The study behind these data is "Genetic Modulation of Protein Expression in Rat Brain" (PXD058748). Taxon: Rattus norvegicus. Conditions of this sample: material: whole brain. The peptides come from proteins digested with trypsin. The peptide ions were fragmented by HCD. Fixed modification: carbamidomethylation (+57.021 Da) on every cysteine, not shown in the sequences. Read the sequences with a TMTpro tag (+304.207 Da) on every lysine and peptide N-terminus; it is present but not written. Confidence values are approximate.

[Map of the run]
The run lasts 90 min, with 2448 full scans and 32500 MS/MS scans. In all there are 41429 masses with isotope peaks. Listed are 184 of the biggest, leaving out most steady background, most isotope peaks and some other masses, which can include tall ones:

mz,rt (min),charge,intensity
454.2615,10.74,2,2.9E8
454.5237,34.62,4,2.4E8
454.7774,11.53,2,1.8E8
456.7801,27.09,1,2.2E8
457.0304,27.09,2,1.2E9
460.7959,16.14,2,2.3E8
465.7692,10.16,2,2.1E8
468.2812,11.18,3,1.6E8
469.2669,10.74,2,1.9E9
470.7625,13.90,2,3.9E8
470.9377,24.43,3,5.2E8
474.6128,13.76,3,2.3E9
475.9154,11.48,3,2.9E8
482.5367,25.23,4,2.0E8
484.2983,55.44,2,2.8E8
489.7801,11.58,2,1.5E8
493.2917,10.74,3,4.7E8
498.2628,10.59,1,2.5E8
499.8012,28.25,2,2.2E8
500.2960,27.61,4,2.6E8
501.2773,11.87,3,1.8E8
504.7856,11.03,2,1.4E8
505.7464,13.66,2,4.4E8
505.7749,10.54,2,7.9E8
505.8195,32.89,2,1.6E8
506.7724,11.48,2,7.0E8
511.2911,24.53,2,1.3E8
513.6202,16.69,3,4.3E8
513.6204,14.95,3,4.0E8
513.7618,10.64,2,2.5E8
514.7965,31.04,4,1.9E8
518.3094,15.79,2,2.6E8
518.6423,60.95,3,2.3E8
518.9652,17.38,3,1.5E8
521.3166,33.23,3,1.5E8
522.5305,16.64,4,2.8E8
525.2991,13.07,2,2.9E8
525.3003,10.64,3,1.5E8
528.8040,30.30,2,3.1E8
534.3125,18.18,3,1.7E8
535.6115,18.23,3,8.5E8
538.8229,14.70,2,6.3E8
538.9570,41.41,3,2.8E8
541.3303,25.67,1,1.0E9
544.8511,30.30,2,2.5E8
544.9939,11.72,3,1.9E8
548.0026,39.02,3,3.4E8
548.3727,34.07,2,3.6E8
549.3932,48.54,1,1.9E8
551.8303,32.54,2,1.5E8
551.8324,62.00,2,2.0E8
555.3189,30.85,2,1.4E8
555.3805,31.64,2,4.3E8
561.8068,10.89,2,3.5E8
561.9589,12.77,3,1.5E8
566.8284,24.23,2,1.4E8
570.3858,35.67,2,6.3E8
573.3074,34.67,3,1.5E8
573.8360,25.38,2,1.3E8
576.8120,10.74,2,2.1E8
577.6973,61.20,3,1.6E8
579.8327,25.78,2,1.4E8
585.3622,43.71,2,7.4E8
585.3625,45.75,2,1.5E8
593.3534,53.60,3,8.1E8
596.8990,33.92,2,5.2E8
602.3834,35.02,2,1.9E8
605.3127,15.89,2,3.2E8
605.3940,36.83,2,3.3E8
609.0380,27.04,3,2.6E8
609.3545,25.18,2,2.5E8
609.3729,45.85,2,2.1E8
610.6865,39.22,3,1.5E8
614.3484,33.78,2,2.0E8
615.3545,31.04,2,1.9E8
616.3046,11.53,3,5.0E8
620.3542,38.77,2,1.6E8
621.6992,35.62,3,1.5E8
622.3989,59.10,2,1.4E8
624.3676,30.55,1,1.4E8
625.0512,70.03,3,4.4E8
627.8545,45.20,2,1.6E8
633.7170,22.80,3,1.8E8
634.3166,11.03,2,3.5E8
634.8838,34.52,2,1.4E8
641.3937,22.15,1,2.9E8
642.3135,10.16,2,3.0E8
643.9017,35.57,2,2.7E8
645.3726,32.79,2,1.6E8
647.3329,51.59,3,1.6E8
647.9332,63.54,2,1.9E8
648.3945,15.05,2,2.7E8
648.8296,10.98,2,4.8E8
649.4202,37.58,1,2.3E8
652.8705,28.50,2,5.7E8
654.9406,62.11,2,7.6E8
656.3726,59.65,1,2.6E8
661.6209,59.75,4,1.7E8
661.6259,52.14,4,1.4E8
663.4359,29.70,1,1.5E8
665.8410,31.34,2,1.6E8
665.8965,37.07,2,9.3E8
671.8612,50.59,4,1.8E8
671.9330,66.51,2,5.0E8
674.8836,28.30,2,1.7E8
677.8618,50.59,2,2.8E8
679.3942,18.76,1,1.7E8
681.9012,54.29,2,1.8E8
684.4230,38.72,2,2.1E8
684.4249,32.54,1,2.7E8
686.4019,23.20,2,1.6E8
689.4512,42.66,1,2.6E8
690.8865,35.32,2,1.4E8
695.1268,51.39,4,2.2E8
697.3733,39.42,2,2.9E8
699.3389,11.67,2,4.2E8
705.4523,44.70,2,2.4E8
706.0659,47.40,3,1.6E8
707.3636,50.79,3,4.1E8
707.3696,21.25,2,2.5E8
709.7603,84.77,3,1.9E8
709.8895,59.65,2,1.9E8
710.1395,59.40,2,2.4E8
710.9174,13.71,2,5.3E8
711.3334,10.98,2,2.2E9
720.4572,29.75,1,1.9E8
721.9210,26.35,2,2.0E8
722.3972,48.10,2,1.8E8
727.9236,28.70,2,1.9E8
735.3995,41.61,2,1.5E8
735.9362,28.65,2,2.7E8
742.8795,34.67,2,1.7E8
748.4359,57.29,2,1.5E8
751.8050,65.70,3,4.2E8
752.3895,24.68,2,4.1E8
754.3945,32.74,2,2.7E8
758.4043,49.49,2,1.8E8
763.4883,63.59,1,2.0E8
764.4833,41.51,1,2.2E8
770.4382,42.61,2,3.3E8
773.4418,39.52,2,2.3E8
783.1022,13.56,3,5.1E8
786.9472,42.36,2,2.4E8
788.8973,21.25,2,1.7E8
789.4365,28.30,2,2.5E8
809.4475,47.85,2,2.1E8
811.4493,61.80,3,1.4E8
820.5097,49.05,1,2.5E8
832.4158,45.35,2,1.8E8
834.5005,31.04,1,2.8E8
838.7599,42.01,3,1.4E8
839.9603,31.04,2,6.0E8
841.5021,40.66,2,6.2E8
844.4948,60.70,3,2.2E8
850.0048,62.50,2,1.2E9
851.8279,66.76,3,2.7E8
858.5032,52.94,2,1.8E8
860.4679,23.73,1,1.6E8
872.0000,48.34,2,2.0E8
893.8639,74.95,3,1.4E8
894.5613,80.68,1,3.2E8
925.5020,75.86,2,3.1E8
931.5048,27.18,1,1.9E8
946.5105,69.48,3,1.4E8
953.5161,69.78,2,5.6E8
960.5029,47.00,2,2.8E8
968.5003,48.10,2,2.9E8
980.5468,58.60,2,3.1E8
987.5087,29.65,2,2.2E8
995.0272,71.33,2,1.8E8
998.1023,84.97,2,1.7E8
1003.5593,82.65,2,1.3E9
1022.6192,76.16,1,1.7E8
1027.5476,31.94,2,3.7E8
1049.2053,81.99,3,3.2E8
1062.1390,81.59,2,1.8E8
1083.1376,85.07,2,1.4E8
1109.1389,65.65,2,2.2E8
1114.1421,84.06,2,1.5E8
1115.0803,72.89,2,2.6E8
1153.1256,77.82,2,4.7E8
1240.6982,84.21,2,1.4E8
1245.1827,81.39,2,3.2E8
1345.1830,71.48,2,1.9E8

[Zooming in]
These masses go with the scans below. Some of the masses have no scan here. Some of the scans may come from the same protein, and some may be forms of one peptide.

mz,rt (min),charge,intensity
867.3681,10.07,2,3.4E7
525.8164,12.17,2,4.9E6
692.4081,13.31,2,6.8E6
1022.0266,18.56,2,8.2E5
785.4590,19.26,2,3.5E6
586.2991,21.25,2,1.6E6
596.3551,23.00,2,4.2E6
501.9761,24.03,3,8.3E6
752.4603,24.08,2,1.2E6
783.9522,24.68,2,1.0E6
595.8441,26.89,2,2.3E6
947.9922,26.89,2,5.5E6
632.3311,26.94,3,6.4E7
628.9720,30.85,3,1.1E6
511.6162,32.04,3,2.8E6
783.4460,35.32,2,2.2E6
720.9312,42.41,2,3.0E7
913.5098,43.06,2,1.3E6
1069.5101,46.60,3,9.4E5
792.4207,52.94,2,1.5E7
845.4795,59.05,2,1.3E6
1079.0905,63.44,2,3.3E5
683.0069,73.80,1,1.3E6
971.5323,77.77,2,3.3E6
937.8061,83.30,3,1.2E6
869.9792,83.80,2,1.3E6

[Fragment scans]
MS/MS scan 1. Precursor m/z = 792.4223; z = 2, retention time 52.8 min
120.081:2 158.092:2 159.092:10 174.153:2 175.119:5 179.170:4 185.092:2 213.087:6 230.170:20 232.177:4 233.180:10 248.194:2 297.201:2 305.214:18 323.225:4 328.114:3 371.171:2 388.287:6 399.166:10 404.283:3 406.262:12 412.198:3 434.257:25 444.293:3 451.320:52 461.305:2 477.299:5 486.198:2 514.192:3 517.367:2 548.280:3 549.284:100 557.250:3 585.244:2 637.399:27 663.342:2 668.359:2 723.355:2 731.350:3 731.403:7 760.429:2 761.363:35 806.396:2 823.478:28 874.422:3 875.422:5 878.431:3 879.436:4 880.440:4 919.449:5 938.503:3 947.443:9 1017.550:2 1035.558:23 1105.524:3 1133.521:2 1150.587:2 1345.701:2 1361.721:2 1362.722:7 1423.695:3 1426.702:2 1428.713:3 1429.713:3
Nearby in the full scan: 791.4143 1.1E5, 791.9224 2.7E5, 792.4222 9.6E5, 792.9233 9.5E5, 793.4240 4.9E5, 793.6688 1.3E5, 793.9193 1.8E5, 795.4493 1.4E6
Best candidate: EDPDWWK, probability 0.99
Marked peaks: {"y1+": 451.320, "y2+": 637.399, "y3+": 823.478, "y4+": 938.503, "y5+": 1035.558, "y6+": 1150.587, "b1+": 434.257, "b2+": 549.284, "b4+": 761.363, "b5+": 947.443, "b6+": 1133.521, "y5-H2O+": 1017.550, "a1+": 406.262, "a5+": 919.449, "a6+": 1105.524, "int DP-CO": 185.092, "int DP": 213.087, "int DPD": 328.114, "int PDW": 399.166, "int DPDW": 514.192, "int PDWW": 585.244, "Imm-W": 159.092, "tag ion": 305.214}

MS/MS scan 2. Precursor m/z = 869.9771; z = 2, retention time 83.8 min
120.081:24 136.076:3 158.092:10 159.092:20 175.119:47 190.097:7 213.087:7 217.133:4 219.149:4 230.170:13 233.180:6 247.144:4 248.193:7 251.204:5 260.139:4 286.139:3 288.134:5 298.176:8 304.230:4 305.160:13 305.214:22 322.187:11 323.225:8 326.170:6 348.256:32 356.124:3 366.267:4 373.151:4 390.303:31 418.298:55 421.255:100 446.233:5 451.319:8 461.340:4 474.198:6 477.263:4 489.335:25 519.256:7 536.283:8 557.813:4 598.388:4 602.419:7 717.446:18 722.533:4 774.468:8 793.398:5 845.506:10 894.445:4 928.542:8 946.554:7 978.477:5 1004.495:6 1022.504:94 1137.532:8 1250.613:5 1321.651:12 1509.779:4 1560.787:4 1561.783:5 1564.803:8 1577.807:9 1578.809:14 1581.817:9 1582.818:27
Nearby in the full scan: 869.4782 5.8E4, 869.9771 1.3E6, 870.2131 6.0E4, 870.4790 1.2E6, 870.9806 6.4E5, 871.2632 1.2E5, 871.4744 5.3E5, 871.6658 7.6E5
Best candidate: LALDGATWADVFR, probability 0.99
Marked peaks: {"y1+": 175.119, "y2+": 322.187, "y3+": 421.255, "y4+": 536.283, "y6+": 793.398, "y7+": 894.445, "y9+": 1022.504, "y10+": 1137.532, "y11+": 1250.613, "y12+": 1321.651, "b1+": 418.298, "b2+": 489.335, "b3+": 602.419, "b4+": 717.446, "b5+": 774.468, "b6+": 845.506, "b7+": 946.554, "y1-NH3+": 158.092, "y2-NH3+": 305.160, "y4-NH3+": 519.256, "y9-H2O+": 1004.495, "b7-H2O+": 928.542, "a1+": 390.303, "a2+": 461.340, "int VF-CO": 219.149, "int VF": 247.144, "int TW-CO": 260.139, "int LDG": 286.139, "int TW": 288.134, "int WAD": 373.151, "int TWAD": 474.198, "Imm-F": 120.081, "Imm-W": 159.092, "tag ion": 305.214}

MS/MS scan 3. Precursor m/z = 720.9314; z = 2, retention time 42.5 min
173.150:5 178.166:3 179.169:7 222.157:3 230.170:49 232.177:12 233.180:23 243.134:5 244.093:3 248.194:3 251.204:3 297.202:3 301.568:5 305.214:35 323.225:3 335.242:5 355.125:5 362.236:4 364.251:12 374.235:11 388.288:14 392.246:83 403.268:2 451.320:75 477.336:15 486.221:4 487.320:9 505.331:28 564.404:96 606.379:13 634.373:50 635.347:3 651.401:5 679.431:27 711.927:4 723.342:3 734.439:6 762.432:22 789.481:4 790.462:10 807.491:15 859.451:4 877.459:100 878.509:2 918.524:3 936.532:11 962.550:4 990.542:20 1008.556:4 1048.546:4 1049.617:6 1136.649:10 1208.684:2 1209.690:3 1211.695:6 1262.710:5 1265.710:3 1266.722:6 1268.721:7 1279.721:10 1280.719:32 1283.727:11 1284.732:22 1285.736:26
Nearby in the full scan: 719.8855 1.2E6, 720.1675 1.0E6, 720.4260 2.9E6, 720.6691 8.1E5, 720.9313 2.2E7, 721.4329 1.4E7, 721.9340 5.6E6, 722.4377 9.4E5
Best candidate: SLEQDLK, probability 0.99
Marked peaks: {"y1+": 451.320, "y2+": 564.404, "y3+": 679.431, "y4+": 807.491, "y5+": 936.532, "y6+": 1049.617, "b1+": 392.246, "b2+": 505.331, "b3+": 634.373, "b4+": 762.432, "b5+": 877.459, "b6+": 990.542, "y4-H2O+": 789.481, "y4-NH3+": 790.462, "y5-H2O+": 918.524, "b2-H2O+": 487.320, "b5-H2O+": 859.451, "a1+": 364.251, "a2+": 477.336, "a3+": 606.379, "a4+": 734.439, "a6+": 962.550, "precursor-H2O++": 711.927, "int LE": 243.134, "int QD": 244.093, "int LEQD": 486.221, "tag ion": 305.214}

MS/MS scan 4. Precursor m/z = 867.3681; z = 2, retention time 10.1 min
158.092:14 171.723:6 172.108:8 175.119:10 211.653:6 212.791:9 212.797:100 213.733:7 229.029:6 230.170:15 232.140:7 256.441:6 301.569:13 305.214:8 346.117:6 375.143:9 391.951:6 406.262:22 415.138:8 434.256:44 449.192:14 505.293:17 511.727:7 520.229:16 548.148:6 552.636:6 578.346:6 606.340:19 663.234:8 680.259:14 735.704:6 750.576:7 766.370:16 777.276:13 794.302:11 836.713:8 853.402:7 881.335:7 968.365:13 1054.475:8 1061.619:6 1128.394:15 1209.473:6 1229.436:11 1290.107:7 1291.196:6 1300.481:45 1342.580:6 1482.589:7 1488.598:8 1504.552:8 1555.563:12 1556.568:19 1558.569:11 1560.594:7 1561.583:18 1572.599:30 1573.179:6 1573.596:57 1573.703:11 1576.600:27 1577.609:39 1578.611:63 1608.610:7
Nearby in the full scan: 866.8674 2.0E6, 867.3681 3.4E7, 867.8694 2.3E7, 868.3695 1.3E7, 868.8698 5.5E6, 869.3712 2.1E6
Best candidate: EATCSSNCAGCGR, probability 0.99
Marked peaks: {"y1+": 175.119, "y2+": 232.140, "y4+": 449.192, "y5+": 520.229, "y6+": 680.259, "y7+": 794.302, "y8+": 881.335, "y9+": 968.365, "y10+": 1128.394, "y11+": 1229.436, "y12+": 1300.481, "b1+": 434.256, "b2+": 505.293, "b3+": 606.340, "b4+": 766.370, "b5+": 853.402, "b7+": 1054.475, "y1-NH3+": 158.092, "y3-NH3+": 375.143, "y6-NH3+": 663.234, "y7-NH3+": 777.276, "a1+": 406.262, "a3+": 578.346, "int NCA": 346.117, "tag ion": 305.214}

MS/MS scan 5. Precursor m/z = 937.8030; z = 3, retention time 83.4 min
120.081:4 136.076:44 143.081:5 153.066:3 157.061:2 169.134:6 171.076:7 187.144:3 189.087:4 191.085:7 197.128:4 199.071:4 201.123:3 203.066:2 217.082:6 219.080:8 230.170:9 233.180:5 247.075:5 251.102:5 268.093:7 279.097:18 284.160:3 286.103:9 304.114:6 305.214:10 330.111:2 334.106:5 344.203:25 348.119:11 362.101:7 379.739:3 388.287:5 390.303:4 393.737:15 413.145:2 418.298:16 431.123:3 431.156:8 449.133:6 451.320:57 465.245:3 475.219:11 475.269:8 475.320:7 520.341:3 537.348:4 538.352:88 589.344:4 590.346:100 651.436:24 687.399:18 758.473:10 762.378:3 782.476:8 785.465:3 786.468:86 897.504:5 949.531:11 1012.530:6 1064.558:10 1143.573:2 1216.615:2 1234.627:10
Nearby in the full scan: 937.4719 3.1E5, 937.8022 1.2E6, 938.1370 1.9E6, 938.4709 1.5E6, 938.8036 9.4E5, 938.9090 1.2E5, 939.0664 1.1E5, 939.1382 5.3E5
Best candidate: LGDPVYDSTISESMDDMLSK, probability 0.99
Marked peaks: {"y1+": 451.320, "y2+": 538.352, "y3+": 651.436, "y4+": 782.476, "y5+": 897.504, "y6+": 1012.530, "y7+": 1143.573, "b1+": 418.298, "b2+": 475.320, "b3+": 590.346, "b4+": 687.399, "b5+": 786.468, "b6+": 949.531, "b7+": 1064.558, "y2-H2O+": 520.341, "b9-H2O+": 1234.627, "a1+": 390.303, "a5+": 758.473, "int PV-CO": 169.134, "int ST-H2O": 171.076, "int ST": 189.087, "int SM-CO": 191.085, "int PV": 197.128, "int SE-H2O": 199.071, "int IS": 201.123, "int DS": 203.066, "int SE": 217.082, "int SM": 219.080, "int MD": 247.075, "int YD-CO": 251.102, "int YD": 279.097, "int DST-H2O": 286.103, "int DST": 304.114, "int SMD": 334.106, "int MDD": 362.101, "int SMDD": 449.133, "int DPVY": 475.219, "Imm-Y": 136.076, "tag ion": 305.214}

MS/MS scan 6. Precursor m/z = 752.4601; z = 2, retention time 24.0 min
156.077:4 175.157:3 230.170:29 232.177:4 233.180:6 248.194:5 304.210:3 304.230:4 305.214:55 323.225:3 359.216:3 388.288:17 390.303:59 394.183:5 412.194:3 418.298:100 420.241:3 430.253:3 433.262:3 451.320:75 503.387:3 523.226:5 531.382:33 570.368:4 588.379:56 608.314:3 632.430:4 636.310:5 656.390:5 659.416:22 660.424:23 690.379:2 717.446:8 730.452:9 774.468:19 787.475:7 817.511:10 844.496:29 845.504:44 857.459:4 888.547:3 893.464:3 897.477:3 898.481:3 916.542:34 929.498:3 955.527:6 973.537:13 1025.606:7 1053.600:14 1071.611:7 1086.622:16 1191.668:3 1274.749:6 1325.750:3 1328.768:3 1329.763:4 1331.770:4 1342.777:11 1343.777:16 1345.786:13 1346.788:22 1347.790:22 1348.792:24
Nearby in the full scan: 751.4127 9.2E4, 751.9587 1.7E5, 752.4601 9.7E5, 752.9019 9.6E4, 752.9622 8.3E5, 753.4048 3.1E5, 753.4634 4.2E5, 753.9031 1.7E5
Best candidate: IIEGGAAHK, probability 0.99
Marked peaks: {"y1+": 451.320, "y2+": 588.379, "y3+": 659.416, "y4+": 730.452, "y5+": 787.475, "y6+": 844.496, "y7+": 973.537, "y8+": 1086.622, "b1+": 418.298, "b2+": 531.382, "b3+": 660.424, "b4+": 717.446, "b5+": 774.468, "b6+": 845.504, "b7+": 916.542, "b8+": 1053.600, "y2-H2O+": 570.368, "y7-H2O+": 955.527, "a1+": 390.303, "a2+": 503.387, "a3+": 632.430, "a6+": 817.511, "a7+": 888.547, "a8+": 1025.606, "tag ion": 305.214}

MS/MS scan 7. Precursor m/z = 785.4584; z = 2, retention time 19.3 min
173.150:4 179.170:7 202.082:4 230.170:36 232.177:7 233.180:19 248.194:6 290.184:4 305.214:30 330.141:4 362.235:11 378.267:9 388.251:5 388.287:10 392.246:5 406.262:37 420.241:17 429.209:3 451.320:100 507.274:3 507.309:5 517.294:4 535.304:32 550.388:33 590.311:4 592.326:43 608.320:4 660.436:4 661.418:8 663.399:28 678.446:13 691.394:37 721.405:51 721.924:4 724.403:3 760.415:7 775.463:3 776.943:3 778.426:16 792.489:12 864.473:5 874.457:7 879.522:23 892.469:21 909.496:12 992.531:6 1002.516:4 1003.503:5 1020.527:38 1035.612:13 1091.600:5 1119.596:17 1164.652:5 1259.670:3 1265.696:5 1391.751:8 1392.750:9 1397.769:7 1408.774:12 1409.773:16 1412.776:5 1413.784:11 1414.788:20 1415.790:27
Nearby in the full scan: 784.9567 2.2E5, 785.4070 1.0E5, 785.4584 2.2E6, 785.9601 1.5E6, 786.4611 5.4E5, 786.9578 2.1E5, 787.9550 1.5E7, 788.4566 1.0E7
Best candidate: TEGVSNQVK, probability 0.99
Marked peaks: {"y1+": 451.320, "y2+": 550.388, "y3+": 678.446, "y4+": 792.489, "y5+": 879.522, "y7+": 1035.612, "y8+": 1164.652, "b1+": 406.262, "b2+": 535.304, "b3+": 592.326, "b4+": 691.394, "b5+": 778.426, "b6+": 892.469, "b7+": 1020.527, "b8+": 1119.596, "y3-H2O+": 660.436, "y3-NH3+": 661.418, "y4-NH3+": 775.463, "b2-H2O+": 517.294, "b5-H2O+": 760.415, "b6-H2O+": 874.457, "b7-H2O+": 1002.516, "b7-NH3+": 1003.503, "a1+": 378.267, "a2+": 507.309, "a4+": 663.399, "a6+": 864.473, "a7+": 992.531, "a8+": 1091.600, "precursor-NH3++": 776.943, "int SN": 202.082, "int SNQ": 330.141, "int VSNQ": 429.209, "tag ion": 305.214}

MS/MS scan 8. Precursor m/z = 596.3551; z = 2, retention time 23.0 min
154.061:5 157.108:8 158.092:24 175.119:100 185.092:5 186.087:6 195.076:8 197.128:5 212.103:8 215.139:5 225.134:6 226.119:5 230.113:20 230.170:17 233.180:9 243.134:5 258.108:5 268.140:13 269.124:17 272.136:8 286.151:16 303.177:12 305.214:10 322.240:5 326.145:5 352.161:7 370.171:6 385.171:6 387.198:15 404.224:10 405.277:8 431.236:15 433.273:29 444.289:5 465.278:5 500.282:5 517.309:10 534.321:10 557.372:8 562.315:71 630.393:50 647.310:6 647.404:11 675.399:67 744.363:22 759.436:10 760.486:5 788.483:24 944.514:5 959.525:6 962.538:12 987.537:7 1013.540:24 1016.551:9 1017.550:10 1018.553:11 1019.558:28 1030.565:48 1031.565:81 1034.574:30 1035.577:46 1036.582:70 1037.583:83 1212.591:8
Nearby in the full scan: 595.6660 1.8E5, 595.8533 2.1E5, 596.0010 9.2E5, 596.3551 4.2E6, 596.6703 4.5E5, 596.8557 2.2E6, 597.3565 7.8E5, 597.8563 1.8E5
Best candidate: QELLTQR, probability 0.99
Marked peaks: {"y1+": 175.119, "y2+": 303.177, "y3+": 404.224, "y4+": 517.309, "y5+": 630.393, "y6+": 759.436, "b1+": 433.273, "b2+": 562.315, "b3+": 675.399, "b4+": 788.483, "y1-H2O+": 157.108, "y1-NH3+": 158.092, "y2-NH3+": 286.151, "y3-NH3+": 387.198, "y4-NH3+": 500.282, "a1+": 405.277, "a2+": 534.321, "a3+": 647.404, "a4+": 760.486, "tag ion": 305.214}
Further peaks fit a co-eluting peptide: RLPGNSLPSEAANR/3 at m/z 596.00, with y4+ 431.236, y6+ 647.310, y7+ 744.363, y12+ 1212.591

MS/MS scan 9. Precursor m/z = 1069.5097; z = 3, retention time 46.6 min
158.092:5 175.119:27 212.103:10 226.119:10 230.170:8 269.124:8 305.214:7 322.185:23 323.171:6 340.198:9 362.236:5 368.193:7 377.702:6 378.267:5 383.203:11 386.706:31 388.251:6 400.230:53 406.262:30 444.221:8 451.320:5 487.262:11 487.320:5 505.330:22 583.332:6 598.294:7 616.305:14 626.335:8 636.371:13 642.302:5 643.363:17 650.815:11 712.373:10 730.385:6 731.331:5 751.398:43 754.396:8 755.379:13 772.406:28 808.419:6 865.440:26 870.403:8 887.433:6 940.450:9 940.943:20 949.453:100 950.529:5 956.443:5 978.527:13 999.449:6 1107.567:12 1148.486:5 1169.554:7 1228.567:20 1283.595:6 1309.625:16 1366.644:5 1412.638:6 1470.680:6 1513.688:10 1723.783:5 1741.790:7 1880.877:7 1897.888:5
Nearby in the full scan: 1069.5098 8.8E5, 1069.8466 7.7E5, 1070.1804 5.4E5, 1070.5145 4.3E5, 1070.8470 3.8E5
Best candidate: TVMDGGLESDGPNVTENGLEDESRPQR, probability 0.99
Marked peaks: {"y1+": 175.119, "y3+": 400.230, "y5+": 643.363, "y5++": 322.185, "y6+": 772.406, "y6++": 386.706, "y7+": 887.433, "y7++": 444.221, "y11++": 650.815, "y17+": 1897.888, "y17++": 949.453, "y23++": 1228.567, "b1+": 406.262, "b2+": 505.330, "b3+": 636.371, "b4+": 751.398, "b5+": 808.419, "b6+": 865.440, "b7+": 978.527, "b8+": 1107.567, "b10+": 1309.625, "b11+": 1366.644, "y1-NH3+": 158.092, "y3-NH3+": 383.203, "y5-NH3+": 626.335, "y6-H2O+": 754.396, "y6-NH3+": 755.379, "y6-H2O++": 377.702, "y7-NH3+": 870.403, "y8-NH3+": 999.449, "y10-NH3+": 1169.554, "y11-NH3+": 1283.595, "y11-NH3++": 642.302, "y12-NH3+": 1412.638, "y13-NH3+": 1513.688, "y17-NH3+": 1880.877, "y17-H2O++": 940.450, "y17-NH3++": 940.943, "b2-H2O+": 487.320, "a1+": 378.267, "a7+": 950.529, "int PN": 212.103, "int PQ": 226.119, "int GPN": 269.124, "int GPNV": 368.193, "tag ion": 305.214}

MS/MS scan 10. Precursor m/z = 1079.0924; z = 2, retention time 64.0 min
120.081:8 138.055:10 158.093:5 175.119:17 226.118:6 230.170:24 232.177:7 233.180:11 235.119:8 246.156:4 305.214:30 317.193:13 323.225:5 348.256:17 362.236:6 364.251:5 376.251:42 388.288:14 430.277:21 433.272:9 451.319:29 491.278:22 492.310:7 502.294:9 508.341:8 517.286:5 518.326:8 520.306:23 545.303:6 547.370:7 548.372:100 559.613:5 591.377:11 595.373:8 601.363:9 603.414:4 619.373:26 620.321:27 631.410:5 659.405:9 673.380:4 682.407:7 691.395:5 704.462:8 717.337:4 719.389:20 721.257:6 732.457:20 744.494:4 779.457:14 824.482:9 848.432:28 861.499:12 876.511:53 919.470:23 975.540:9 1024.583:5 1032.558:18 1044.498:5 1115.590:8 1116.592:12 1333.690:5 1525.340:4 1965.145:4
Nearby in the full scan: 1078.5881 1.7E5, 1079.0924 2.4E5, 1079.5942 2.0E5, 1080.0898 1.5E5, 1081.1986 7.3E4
Best candidate: AGSVLENGVSDFEPK, probability 0.99
Marked peaks: {"y1+": 451.319, "y2+": 548.372, "y4+": 824.482, "b1+": 376.251, "b2+": 433.272, "b3+": 520.306, "b4+": 619.373, "b5+": 732.457, "b6+": 861.499, "b7+": 975.540, "b8+": 1032.558, "b11+": 1333.690, "y3-H2O+": 659.405, "b3-H2O+": 502.294, "b4-H2O+": 601.363, "a1+": 348.256, "a3+": 492.310, "a4+": 591.377, "a5+": 704.462, "Imm-F": 120.081, "tag ion": 305.214}

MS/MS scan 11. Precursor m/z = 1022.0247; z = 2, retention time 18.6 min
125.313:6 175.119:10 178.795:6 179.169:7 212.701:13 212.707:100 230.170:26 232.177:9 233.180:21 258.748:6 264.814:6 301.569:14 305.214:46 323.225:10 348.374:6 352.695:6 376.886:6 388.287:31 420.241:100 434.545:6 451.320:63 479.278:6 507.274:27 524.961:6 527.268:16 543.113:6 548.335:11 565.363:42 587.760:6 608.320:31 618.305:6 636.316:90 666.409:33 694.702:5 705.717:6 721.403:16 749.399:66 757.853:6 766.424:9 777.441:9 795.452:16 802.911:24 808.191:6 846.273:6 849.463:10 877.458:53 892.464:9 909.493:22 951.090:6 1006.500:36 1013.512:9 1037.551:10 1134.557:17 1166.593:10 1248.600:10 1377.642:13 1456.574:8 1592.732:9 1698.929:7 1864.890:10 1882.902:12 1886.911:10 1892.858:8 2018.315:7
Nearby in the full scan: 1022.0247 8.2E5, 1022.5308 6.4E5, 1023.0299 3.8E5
Best candidate: DSELQEQNETNK, probability 0.99
Marked peaks: {"y1+": 451.320, "y2+": 565.363, "y3+": 666.409, "y4+": 795.452, "y5+": 909.493, "y6+": 1037.551, "y7+": 1166.593, "b1+": 420.241, "b2+": 507.274, "b3+": 636.316, "b4+": 749.399, "b5+": 877.458, "b6+": 1006.500, "b7+": 1134.557, "b8+": 1248.600, "b9+": 1377.642, "b11+": 1592.732, "y2-NH3+": 548.335, "y4-H2O+": 777.441, "y5-NH3+": 892.464, "b3-H2O+": 618.305, "a2+": 479.278, "a3+": 608.320, "a4+": 721.403, "a5+": 849.463, "precursor-NH3++": 1013.512, "tag ion": 305.214}

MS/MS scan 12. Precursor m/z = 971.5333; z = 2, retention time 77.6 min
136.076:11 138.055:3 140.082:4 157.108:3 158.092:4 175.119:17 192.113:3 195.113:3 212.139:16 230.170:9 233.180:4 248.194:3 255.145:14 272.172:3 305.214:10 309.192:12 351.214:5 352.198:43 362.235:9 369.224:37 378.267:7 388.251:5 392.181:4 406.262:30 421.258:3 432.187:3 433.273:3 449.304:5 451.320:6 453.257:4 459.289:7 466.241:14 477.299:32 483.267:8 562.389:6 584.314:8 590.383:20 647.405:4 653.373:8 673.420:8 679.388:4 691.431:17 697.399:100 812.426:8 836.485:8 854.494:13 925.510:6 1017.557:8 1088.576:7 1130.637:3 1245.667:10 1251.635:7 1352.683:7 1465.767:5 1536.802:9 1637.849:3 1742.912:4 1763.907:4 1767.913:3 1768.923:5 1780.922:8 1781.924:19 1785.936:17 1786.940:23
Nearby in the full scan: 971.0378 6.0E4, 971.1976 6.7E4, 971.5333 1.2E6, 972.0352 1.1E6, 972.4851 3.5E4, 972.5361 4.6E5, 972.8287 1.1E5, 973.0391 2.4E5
Best candidate: TALTYYLDITNPPR, probability 0.99
Marked peaks: {"y1+": 175.119, "y2+": 272.172, "y3+": 369.224, "y4+": 483.267, "y5+": 584.314, "y6+": 697.399, "y7+": 812.426, "y8+": 925.510, "y9+": 1088.576, "y10+": 1251.635, "y11+": 1352.683, "y12+": 1465.767, "y13+": 1536.802, "b1+": 406.262, "b2+": 477.299, "b3+": 590.383, "b4+": 691.431, "b5+": 854.494, "b6+": 1017.557, "b7+": 1130.637, "b8+": 1245.667, "y1-H2O+": 157.108, "y1-NH3+": 158.092, "y2-NH3+": 255.145, "y3-H2O+": 351.214, "y3-NH3+": 352.198, "y4-NH3+": 466.241, "y6-H2O+": 679.388, "b2-H2O+": 459.289, "b4-H2O+": 673.420, "b5-H2O+": 836.485, "a1+": 378.267, "a2+": 449.304, "a3+": 562.389, "int PP": 195.113, "int YLD": 392.181, "Imm-Y": 136.076, "tag ion": 305.214}

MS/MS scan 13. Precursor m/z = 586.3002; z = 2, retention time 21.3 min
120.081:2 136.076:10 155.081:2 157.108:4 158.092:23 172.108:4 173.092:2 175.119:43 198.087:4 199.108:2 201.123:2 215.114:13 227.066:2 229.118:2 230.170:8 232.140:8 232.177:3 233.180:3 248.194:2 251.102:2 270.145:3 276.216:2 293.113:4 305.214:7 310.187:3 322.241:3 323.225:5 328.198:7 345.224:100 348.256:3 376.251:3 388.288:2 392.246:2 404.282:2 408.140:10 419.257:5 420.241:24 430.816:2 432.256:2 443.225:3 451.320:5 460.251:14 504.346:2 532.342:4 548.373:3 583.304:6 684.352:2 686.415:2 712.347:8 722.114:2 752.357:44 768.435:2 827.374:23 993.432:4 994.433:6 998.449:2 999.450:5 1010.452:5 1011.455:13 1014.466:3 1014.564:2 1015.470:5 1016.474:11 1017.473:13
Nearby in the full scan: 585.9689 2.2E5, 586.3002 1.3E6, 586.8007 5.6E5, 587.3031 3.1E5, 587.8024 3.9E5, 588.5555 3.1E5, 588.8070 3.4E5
Best candidate: DYEDLGR, probability 0.60; YDEDLGR, probability 0.15
Two adjacent residues could be the other way round.
Marked peaks (first sequence): {"y1+": 175.119, "y2+": 232.140, "y3+": 345.224, "y4+": 460.251, "y6+": 752.357, "b1+": 420.241, "b2+": 583.304, "b3+": 712.347, "b4+": 827.374, "y1-H2O+": 157.108, "y1-NH3+": 158.092, "y2-NH3+": 215.114, "y3-NH3+": 328.198, "y4-NH3+": 443.225, "a1+": 392.246, "a3+": 684.352, "int DL-CO": 201.123, "int DL": 229.118, "int YE": 293.113, "int YED": 408.140, "Imm-Y": 136.076, "tag ion": 305.214}

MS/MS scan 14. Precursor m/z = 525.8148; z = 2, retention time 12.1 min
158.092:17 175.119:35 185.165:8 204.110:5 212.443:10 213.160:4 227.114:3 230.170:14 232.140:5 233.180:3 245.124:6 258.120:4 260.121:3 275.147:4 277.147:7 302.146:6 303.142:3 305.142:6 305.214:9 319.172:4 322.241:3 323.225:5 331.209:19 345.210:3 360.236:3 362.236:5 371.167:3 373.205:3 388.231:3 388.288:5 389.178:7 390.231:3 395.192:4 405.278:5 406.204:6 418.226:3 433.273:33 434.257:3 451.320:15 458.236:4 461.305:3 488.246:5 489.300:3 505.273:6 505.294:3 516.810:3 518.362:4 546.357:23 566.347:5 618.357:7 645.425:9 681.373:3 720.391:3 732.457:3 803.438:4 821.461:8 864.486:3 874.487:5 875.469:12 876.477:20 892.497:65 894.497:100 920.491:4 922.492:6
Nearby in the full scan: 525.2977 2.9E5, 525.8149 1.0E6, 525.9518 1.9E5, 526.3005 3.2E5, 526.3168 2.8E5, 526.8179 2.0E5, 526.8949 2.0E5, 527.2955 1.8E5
Best candidate: QIVSGSR, probability 0.98
Marked peaks: {"y1+": 175.119, "y3+": 319.172, "y4+": 406.204, "y5+": 505.273, "y6+": 618.357, "b1+": 433.273, "b2+": 546.357, "b3+": 645.425, "b4+": 732.457, "y1-NH3+": 158.092, "y2-NH3+": 245.124, "y3-NH3+": 302.146, "y4-NH3+": 389.178, "y5-NH3+": 488.246, "a1+": 405.278, "a2+": 518.362, "precursor-H2O++": 516.810, "tag ion": 305.214}

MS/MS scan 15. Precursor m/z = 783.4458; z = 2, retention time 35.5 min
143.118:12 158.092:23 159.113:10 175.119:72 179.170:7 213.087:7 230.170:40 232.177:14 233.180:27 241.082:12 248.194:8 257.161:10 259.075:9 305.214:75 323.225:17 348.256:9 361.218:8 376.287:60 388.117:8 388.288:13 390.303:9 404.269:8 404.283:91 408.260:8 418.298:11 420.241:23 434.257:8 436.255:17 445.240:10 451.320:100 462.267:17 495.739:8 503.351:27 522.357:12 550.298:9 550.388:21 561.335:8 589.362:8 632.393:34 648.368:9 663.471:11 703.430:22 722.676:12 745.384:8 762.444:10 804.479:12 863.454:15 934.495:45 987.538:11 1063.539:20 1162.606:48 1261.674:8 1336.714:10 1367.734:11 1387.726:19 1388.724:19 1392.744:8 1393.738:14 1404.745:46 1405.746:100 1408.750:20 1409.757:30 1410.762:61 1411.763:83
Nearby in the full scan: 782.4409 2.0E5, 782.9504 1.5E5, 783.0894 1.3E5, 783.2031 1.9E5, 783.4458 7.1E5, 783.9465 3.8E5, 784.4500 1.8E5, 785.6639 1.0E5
Best candidate: VVEATNSVTSVR, probability 0.99
Marked peaks: {"y1+": 175.119, "y3+": 361.218, "y4+": 462.267, "y5+": 561.335, "y6+": 648.368, "y8+": 863.454, "y9+": 934.495, "y10+": 1063.539, "y11+": 1162.606, "b1+": 404.283, "b2+": 503.351, "b3+": 632.393, "b4+": 703.430, "b5+": 804.479, "y1-NH3+": 158.092, "y2-NH3+": 257.161, "y4-NH3+": 445.240, "y7-NH3+": 745.384, "b7-H2O+": 987.538, "a1+": 376.287, "tag ion": 305.214}

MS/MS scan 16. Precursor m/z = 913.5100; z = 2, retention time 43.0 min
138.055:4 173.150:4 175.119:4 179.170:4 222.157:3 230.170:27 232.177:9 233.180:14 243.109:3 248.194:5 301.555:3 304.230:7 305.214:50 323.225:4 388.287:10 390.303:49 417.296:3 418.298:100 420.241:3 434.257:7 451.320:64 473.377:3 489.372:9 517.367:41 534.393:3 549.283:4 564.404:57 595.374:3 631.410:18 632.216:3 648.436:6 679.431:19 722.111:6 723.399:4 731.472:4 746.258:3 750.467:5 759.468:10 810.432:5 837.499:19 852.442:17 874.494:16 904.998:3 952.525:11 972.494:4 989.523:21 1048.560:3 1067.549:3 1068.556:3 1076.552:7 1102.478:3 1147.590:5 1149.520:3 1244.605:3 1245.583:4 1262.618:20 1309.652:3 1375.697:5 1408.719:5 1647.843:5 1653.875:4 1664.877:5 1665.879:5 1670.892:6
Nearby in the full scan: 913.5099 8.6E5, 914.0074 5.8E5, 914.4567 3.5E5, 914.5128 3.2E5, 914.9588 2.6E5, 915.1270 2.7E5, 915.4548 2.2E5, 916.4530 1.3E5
Best candidate: LVNQDDSADLK, probability 0.99
Marked peaks: {"y1+": 451.320, "y2+": 564.404, "y3+": 679.431, "y4+": 750.467, "y5+": 837.499, "y6+": 952.525, "y7+": 1067.549, "y9+": 1309.652, "y10+": 1408.719, "b1+": 418.298, "b2+": 517.367, "b3+": 631.410, "b4+": 759.468, "b5+": 874.494, "b6+": 989.523, "b7+": 1076.552, "b8+": 1147.590, "b9+": 1262.618, "b10+": 1375.697, "b6-NH3+": 972.494, "b9-H2O+": 1244.605, "b9-NH3+": 1245.583, "a1+": 390.303, "a2+": 489.372, "a4+": 731.472, "a7+": 1048.560, "precursor-NH3++": 904.998, "int NQ": 243.109, "tag ion": 305.214, "y7+ iso1": 1068.556}

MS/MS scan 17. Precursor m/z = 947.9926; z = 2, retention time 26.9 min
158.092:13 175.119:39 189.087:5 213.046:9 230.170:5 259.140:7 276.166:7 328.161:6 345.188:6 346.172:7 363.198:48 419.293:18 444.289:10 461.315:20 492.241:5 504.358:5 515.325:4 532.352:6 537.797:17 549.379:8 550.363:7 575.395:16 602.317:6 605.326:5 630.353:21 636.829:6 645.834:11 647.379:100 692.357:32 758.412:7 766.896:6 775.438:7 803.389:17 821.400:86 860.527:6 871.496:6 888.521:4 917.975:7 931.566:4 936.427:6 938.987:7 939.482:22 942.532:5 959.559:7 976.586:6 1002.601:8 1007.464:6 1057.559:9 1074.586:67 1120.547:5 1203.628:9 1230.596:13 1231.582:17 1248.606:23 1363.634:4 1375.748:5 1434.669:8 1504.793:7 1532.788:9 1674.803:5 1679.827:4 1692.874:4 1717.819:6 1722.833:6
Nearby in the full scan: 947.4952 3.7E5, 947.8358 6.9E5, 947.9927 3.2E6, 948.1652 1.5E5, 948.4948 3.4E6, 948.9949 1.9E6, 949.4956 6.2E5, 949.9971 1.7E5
Best candidate: RADQLADESLESTR, probability 0.99
Marked peaks: {"y1+": 175.119, "y2+": 276.166, "y3+": 363.198, "y4+": 492.241, "y5+": 605.326, "y6+": 692.357, "y7+": 821.400, "y8+": 936.427, "y9+": 1007.464, "y10+": 1120.547, "y11+": 1248.606, "y12+": 1363.634, "y13+": 1434.669, "b1+": 461.315, "b2+": 532.352, "b3+": 647.379, "b4+": 775.438, "b5+": 888.521, "b6+": 959.559, "b7+": 1074.586, "b7++": 537.797, "b8+": 1203.628, "b8++": 602.317, "b9++": 645.834, "b11+": 1532.788, "b11++": 766.896, "y1-NH3+": 158.092, "y2-NH3+": 259.140, "y3-H2O+": 345.188, "y3-NH3+": 346.172, "y7-H2O+": 803.389, "y11-H2O+": 1230.596, "y11-NH3+": 1231.582, "b2-NH3+": 515.325, "b3-NH3+": 630.353, "b4-NH3+": 758.412, "b5-NH3+": 871.496, "b6-NH3+": 942.532, "b7-NH3+": 1057.559, "b9-H2O++": 636.829, "a2+": 504.358, "a5+": 860.527, "a6+": 931.566, "a11+": 1504.793, "precursor-H2O++": 938.987, "precursor-NH3++": 939.482, "int ST": 189.087}

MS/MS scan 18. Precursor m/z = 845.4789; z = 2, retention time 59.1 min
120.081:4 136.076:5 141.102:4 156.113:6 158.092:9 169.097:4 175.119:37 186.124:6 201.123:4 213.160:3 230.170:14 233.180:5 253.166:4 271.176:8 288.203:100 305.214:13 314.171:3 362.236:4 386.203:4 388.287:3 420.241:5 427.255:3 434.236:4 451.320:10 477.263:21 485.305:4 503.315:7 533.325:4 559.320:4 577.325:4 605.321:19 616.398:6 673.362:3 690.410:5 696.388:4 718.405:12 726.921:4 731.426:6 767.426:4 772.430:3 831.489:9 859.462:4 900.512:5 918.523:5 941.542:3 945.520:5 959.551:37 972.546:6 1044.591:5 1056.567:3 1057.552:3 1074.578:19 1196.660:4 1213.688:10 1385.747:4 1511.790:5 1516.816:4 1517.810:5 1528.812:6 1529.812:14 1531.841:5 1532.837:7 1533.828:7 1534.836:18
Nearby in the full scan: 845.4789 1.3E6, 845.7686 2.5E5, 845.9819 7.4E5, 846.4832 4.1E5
Best candidate: GDQILSVNGVDLR, probability 0.99
Marked peaks: {"y1+": 175.119, "y2+": 288.203, "y5+": 559.320, "y6+": 673.362, "y7+": 772.430, "y8+": 859.462, "y9+": 972.546, "y11+": 1213.688, "b1+": 362.236, "b2+": 477.263, "b3+": 605.321, "b4+": 718.405, "b5+": 831.489, "b6+": 918.523, "y1-NH3+": 158.092, "y2-NH3+": 271.176, "y3-NH3+": 386.203, "y11-NH3+": 1196.660, "b6-H2O+": 900.512, "a3+": 577.325, "a4+": 690.410, "int LS": 201.123, "tag ion": 305.214}

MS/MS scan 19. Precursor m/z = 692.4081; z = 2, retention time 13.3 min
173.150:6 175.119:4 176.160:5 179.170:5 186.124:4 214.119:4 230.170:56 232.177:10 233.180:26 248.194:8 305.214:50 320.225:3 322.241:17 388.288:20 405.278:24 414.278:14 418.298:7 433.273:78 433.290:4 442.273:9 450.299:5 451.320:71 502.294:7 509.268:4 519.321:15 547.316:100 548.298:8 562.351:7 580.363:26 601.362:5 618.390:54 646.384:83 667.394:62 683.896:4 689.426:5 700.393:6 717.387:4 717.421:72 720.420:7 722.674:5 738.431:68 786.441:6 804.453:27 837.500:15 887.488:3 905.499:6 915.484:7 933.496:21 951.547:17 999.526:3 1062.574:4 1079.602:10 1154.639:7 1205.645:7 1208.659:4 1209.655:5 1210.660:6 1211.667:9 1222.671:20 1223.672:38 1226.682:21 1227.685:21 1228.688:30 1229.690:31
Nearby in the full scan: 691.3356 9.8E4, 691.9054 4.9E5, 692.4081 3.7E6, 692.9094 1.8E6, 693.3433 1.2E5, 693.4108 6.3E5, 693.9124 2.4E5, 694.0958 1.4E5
Best candidate: QNVASEK, probability 0.99
Marked peaks: {"y1+": 451.320, "y2+": 580.363, "y3+": 667.394, "y4+": 738.431, "y5+": 837.500, "y6+": 951.547, "b1+": 433.273, "b2+": 547.316, "b3+": 646.384, "b4+": 717.421, "b5+": 804.453, "b6+": 933.496, "y2-H2O+": 562.351, "y4-H2O+": 720.420, "b4-NH3+": 700.393, "b5-H2O+": 786.441, "b6-H2O+": 915.484, "a1+": 405.278, "a2+": 519.321, "a3+": 618.390, "a4+": 689.426, "a6+": 905.499, "precursor-NH3++": 683.896, "int NV-CO": 186.124, "int NV": 214.119, "tag ion": 305.214}

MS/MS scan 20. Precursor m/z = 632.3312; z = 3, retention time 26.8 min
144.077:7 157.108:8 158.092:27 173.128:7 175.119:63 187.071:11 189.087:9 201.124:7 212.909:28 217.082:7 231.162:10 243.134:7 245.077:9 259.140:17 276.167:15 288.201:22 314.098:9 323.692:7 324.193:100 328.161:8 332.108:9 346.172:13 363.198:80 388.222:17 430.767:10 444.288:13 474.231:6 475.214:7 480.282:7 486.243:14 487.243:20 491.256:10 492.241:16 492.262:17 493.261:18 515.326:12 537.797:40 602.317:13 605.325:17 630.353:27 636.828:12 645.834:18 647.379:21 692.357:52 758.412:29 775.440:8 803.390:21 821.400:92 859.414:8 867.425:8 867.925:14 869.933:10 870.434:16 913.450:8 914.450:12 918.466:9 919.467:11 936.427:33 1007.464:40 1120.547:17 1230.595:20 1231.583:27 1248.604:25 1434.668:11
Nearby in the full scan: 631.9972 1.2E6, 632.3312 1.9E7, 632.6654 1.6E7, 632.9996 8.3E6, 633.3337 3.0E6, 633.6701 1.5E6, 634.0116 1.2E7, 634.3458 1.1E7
The same neutral mass as scan 17, at another charge and at about the same time. Recurring here: that scan's y5+, y6+, y7+, y8+, y9+, y10+, y11+ and y13+.
Best candidate: RADQLADESLESTR, probability 0.99
Marked peaks: {"y1+": 175.119, "y2+": 276.167, "y3+": 363.198, "y4+": 492.241, "y5+": 605.325, "y6+": 692.357, "y7+": 821.400, "y8+": 936.427, "y9+": 1007.464, "y10+": 1120.547, "y11+": 1248.604, "y13+": 1434.668, "b1++": 231.162, "b3+": 647.379, "b3++": 324.193, "b4+": 775.440, "b4++": 388.222, "b6++": 480.282, "b7++": 537.797, "b8++": 602.317, "b9++": 645.834, "y1-H2O+": 157.108, "y1-NH3+": 158.092, "y2-NH3+": 259.140, "y3-NH3+": 346.172, "y4-H2O+": 474.231, "y4-NH3+": 475.214, "y7-H2O+": 803.390, "y11-H2O+": 1230.595, "y11-NH3+": 1231.583, "b2-NH3+": 515.326, "b3-NH3+": 630.353, "b4-NH3+": 758.412, "b9-H2O++": 636.828, "int SL-CO": 173.128, "int AD": 187.071, "int ST": 189.087, "int SL": 201.124, "int ES": 217.082, "int LE": 243.134, "int DE": 245.077, "int DES-H2O": 314.098, "int DES": 332.108}

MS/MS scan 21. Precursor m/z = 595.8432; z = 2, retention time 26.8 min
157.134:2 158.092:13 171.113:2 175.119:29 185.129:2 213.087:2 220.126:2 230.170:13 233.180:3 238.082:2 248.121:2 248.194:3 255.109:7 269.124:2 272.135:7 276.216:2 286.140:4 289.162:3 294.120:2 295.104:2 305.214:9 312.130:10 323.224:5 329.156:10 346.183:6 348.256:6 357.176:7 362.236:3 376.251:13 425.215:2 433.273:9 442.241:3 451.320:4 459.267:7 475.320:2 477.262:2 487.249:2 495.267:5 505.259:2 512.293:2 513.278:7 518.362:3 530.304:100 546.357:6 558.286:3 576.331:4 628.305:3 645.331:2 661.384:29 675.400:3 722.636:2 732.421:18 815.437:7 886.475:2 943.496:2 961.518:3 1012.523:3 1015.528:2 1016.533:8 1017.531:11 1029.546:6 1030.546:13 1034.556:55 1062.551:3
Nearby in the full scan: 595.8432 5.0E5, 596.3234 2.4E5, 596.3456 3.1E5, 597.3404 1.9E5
Best candidate: AGLDAIGNR, probability 0.99
Marked peaks: {"y1+": 175.119, "y2+": 289.162, "y3+": 346.183, "y4+": 459.267, "y5+": 530.304, "y6+": 645.331, "y8+": 815.437, "b1+": 376.251, "b2+": 433.273, "b3+": 546.357, "b4+": 661.384, "b5+": 732.421, "y1-NH3+": 158.092, "y2-NH3+": 272.135, "y3-NH3+": 329.156, "y4-NH3+": 442.241, "y5-NH3+": 513.278, "y6-NH3+": 628.305, "a1+": 348.256, "a3+": 518.362, "int AI-CO": 157.134, "int GL": 171.113, "int AI": 185.129, "int GLD": 286.140, "int GLDA": 357.176, "tag ion": 305.214}

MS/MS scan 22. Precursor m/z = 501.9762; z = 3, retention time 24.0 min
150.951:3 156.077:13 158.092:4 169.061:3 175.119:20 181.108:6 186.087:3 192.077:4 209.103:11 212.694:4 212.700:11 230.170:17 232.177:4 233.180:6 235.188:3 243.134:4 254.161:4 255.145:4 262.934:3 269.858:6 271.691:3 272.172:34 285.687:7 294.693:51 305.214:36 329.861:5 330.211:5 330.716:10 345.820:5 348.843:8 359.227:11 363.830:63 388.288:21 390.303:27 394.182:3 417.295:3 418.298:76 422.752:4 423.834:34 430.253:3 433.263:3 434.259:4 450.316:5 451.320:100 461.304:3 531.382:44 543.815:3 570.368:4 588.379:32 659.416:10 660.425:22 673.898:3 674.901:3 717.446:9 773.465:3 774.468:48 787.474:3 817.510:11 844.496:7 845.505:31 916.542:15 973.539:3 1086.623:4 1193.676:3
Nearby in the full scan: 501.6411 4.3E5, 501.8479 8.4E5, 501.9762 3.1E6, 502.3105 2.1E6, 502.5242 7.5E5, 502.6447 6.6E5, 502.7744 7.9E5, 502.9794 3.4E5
The same neutral mass as scan 6, at another charge and at about the same time. Recurring here: scan 6's b7+, y1+, y2+, y3+, y5+, y6+, y7+ and y8+.
Best candidate: IIEGGAAHK, probability 0.99
Marked peaks: {"y1+": 451.320, "y2+": 588.379, "y2++": 294.693, "y3+": 659.416, "y3++": 330.211, "y5+": 787.474, "y6+": 844.496, "y6++": 422.752, "y7+": 973.539, "y8+": 1086.623, "y8++": 543.815, "b1+": 418.298, "b2+": 531.382, "b3+": 660.425, "b4+": 717.446, "b5+": 774.468, "b6+": 845.505, "b7+": 916.542, "y2-H2O+": 570.368, "a1+": 390.303, "a6+": 817.510, "int AH-CO": 181.108, "int GGA": 186.087, "int AH": 209.103, "int IE": 243.134, "tag ion": 305.214}

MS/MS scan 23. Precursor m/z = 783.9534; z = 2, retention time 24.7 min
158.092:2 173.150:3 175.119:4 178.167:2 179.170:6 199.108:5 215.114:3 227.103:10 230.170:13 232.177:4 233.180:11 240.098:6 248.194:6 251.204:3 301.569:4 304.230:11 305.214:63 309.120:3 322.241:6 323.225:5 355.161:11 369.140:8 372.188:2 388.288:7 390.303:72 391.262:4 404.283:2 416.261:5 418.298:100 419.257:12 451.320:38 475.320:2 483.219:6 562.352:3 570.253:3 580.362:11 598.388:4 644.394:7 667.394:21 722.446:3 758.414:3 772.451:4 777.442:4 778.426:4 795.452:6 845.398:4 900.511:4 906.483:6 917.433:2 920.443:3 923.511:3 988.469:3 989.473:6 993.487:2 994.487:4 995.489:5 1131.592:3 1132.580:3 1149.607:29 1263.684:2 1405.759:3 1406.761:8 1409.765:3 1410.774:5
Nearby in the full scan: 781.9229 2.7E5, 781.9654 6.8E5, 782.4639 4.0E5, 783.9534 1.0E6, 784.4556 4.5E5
Best candidate: LPEQQSEK, probability 0.99
Marked peaks: {"y1+": 451.320, "y2+": 580.362, "y3+": 667.394, "y4+": 795.452, "y5+": 923.511, "y7+": 1149.607, "b1+": 418.298, "b3+": 644.394, "b4+": 772.451, "b5+": 900.511, "y2-H2O+": 562.352, "y4-H2O+": 777.442, "y4-NH3+": 778.426, "y5-NH3+": 906.483, "y7-H2O+": 1131.592, "y7-NH3+": 1132.580, "a1+": 390.303, "int PE-CO": 199.108, "int PE": 227.103, "int PEQ": 355.161, "int PEQQ": 483.219, "int PEQQS": 570.253, "tag ion": 305.214}

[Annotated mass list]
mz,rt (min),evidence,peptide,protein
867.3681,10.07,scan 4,EATCSSNCAGCGR,Ablim1
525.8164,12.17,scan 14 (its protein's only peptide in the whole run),QIVSGSR,Rack1 (rests on one peptide)
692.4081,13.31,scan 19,QNVASEK,Arfgef2 (or a close relative)
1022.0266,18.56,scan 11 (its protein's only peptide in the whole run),DSELQEQNETNK,Mtrr (rests on one peptide)
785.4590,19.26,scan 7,TEGVSNQVK,Rrbp1
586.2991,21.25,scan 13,DYEDLGR (uncertain),-
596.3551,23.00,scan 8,QELLTQR,Itsn1
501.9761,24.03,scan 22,IIEGGAAHK,Dlg4 (or a close relative)
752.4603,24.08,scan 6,IIEGGAAHK,Dlg4 (or a close relative)
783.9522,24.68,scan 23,LPEQQSEK,Arfgef2
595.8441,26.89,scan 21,AGLDAIGNR,Sparcl1
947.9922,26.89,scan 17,RADQLADESLESTR,Snap25
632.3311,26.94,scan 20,RADQLADESLESTR,Snap25
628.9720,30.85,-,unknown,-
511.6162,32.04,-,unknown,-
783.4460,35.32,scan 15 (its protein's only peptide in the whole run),VVEATNSVTSVR,Atrx (rests on one peptide)
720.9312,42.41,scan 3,SLEQDLK,Mtcl1
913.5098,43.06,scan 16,LVNQDDSADLK,Mtcl1
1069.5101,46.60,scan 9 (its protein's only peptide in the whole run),TVMDGGLESDGPNVTENGLEDESRPQR,Fxr2 (rests on one peptide)
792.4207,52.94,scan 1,EDPDWWK,Itsn1
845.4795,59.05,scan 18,GDQILSVNGVDLR,Dlg4
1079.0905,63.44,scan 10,AGSVLENGVSDFEPK,Spats2
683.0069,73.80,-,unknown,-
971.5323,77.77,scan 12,TALTYYLDITNPPR,Por
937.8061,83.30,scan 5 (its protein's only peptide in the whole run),LGDPVYDSTISESMDDMLSK,Ggt7 (rests on one peptide)
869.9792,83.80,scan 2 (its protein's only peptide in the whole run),LALDGATWADVFR,Plbd2 (rests on one peptide)

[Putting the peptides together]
- Scans 1 and 8: 2 peptides of Intersectin-1 (Itsn1, Q9WVE9). These scans cover residues 454-460 and 1180-1186 of its 1713 residues.
- Scans 3 and 16: 2 peptides of Microtubule crosslinking factor 1 (Mtcl1, A0A8I6AVZ7). These scans cover residues 412-418 and 488-498 of its 1983 residues.
- Scans 6, 18 and 22: 2 peptides of Disks large homolog 4 (Dlg4, P31016). These scans cover residues 194-202 and 356-368 of its 724 residues. 1 of the peptides could also come from a close relative.
- Scans 19 and 23: 2 peptides of Brefeldin A-inhibited guanine nucleotide-exchange protein 2 (Arfgef2, Q7TSU1). These scans cover residues 851-857 and 1394-1401 of its 1791 residues. 1 of the peptides could also come from a close relative.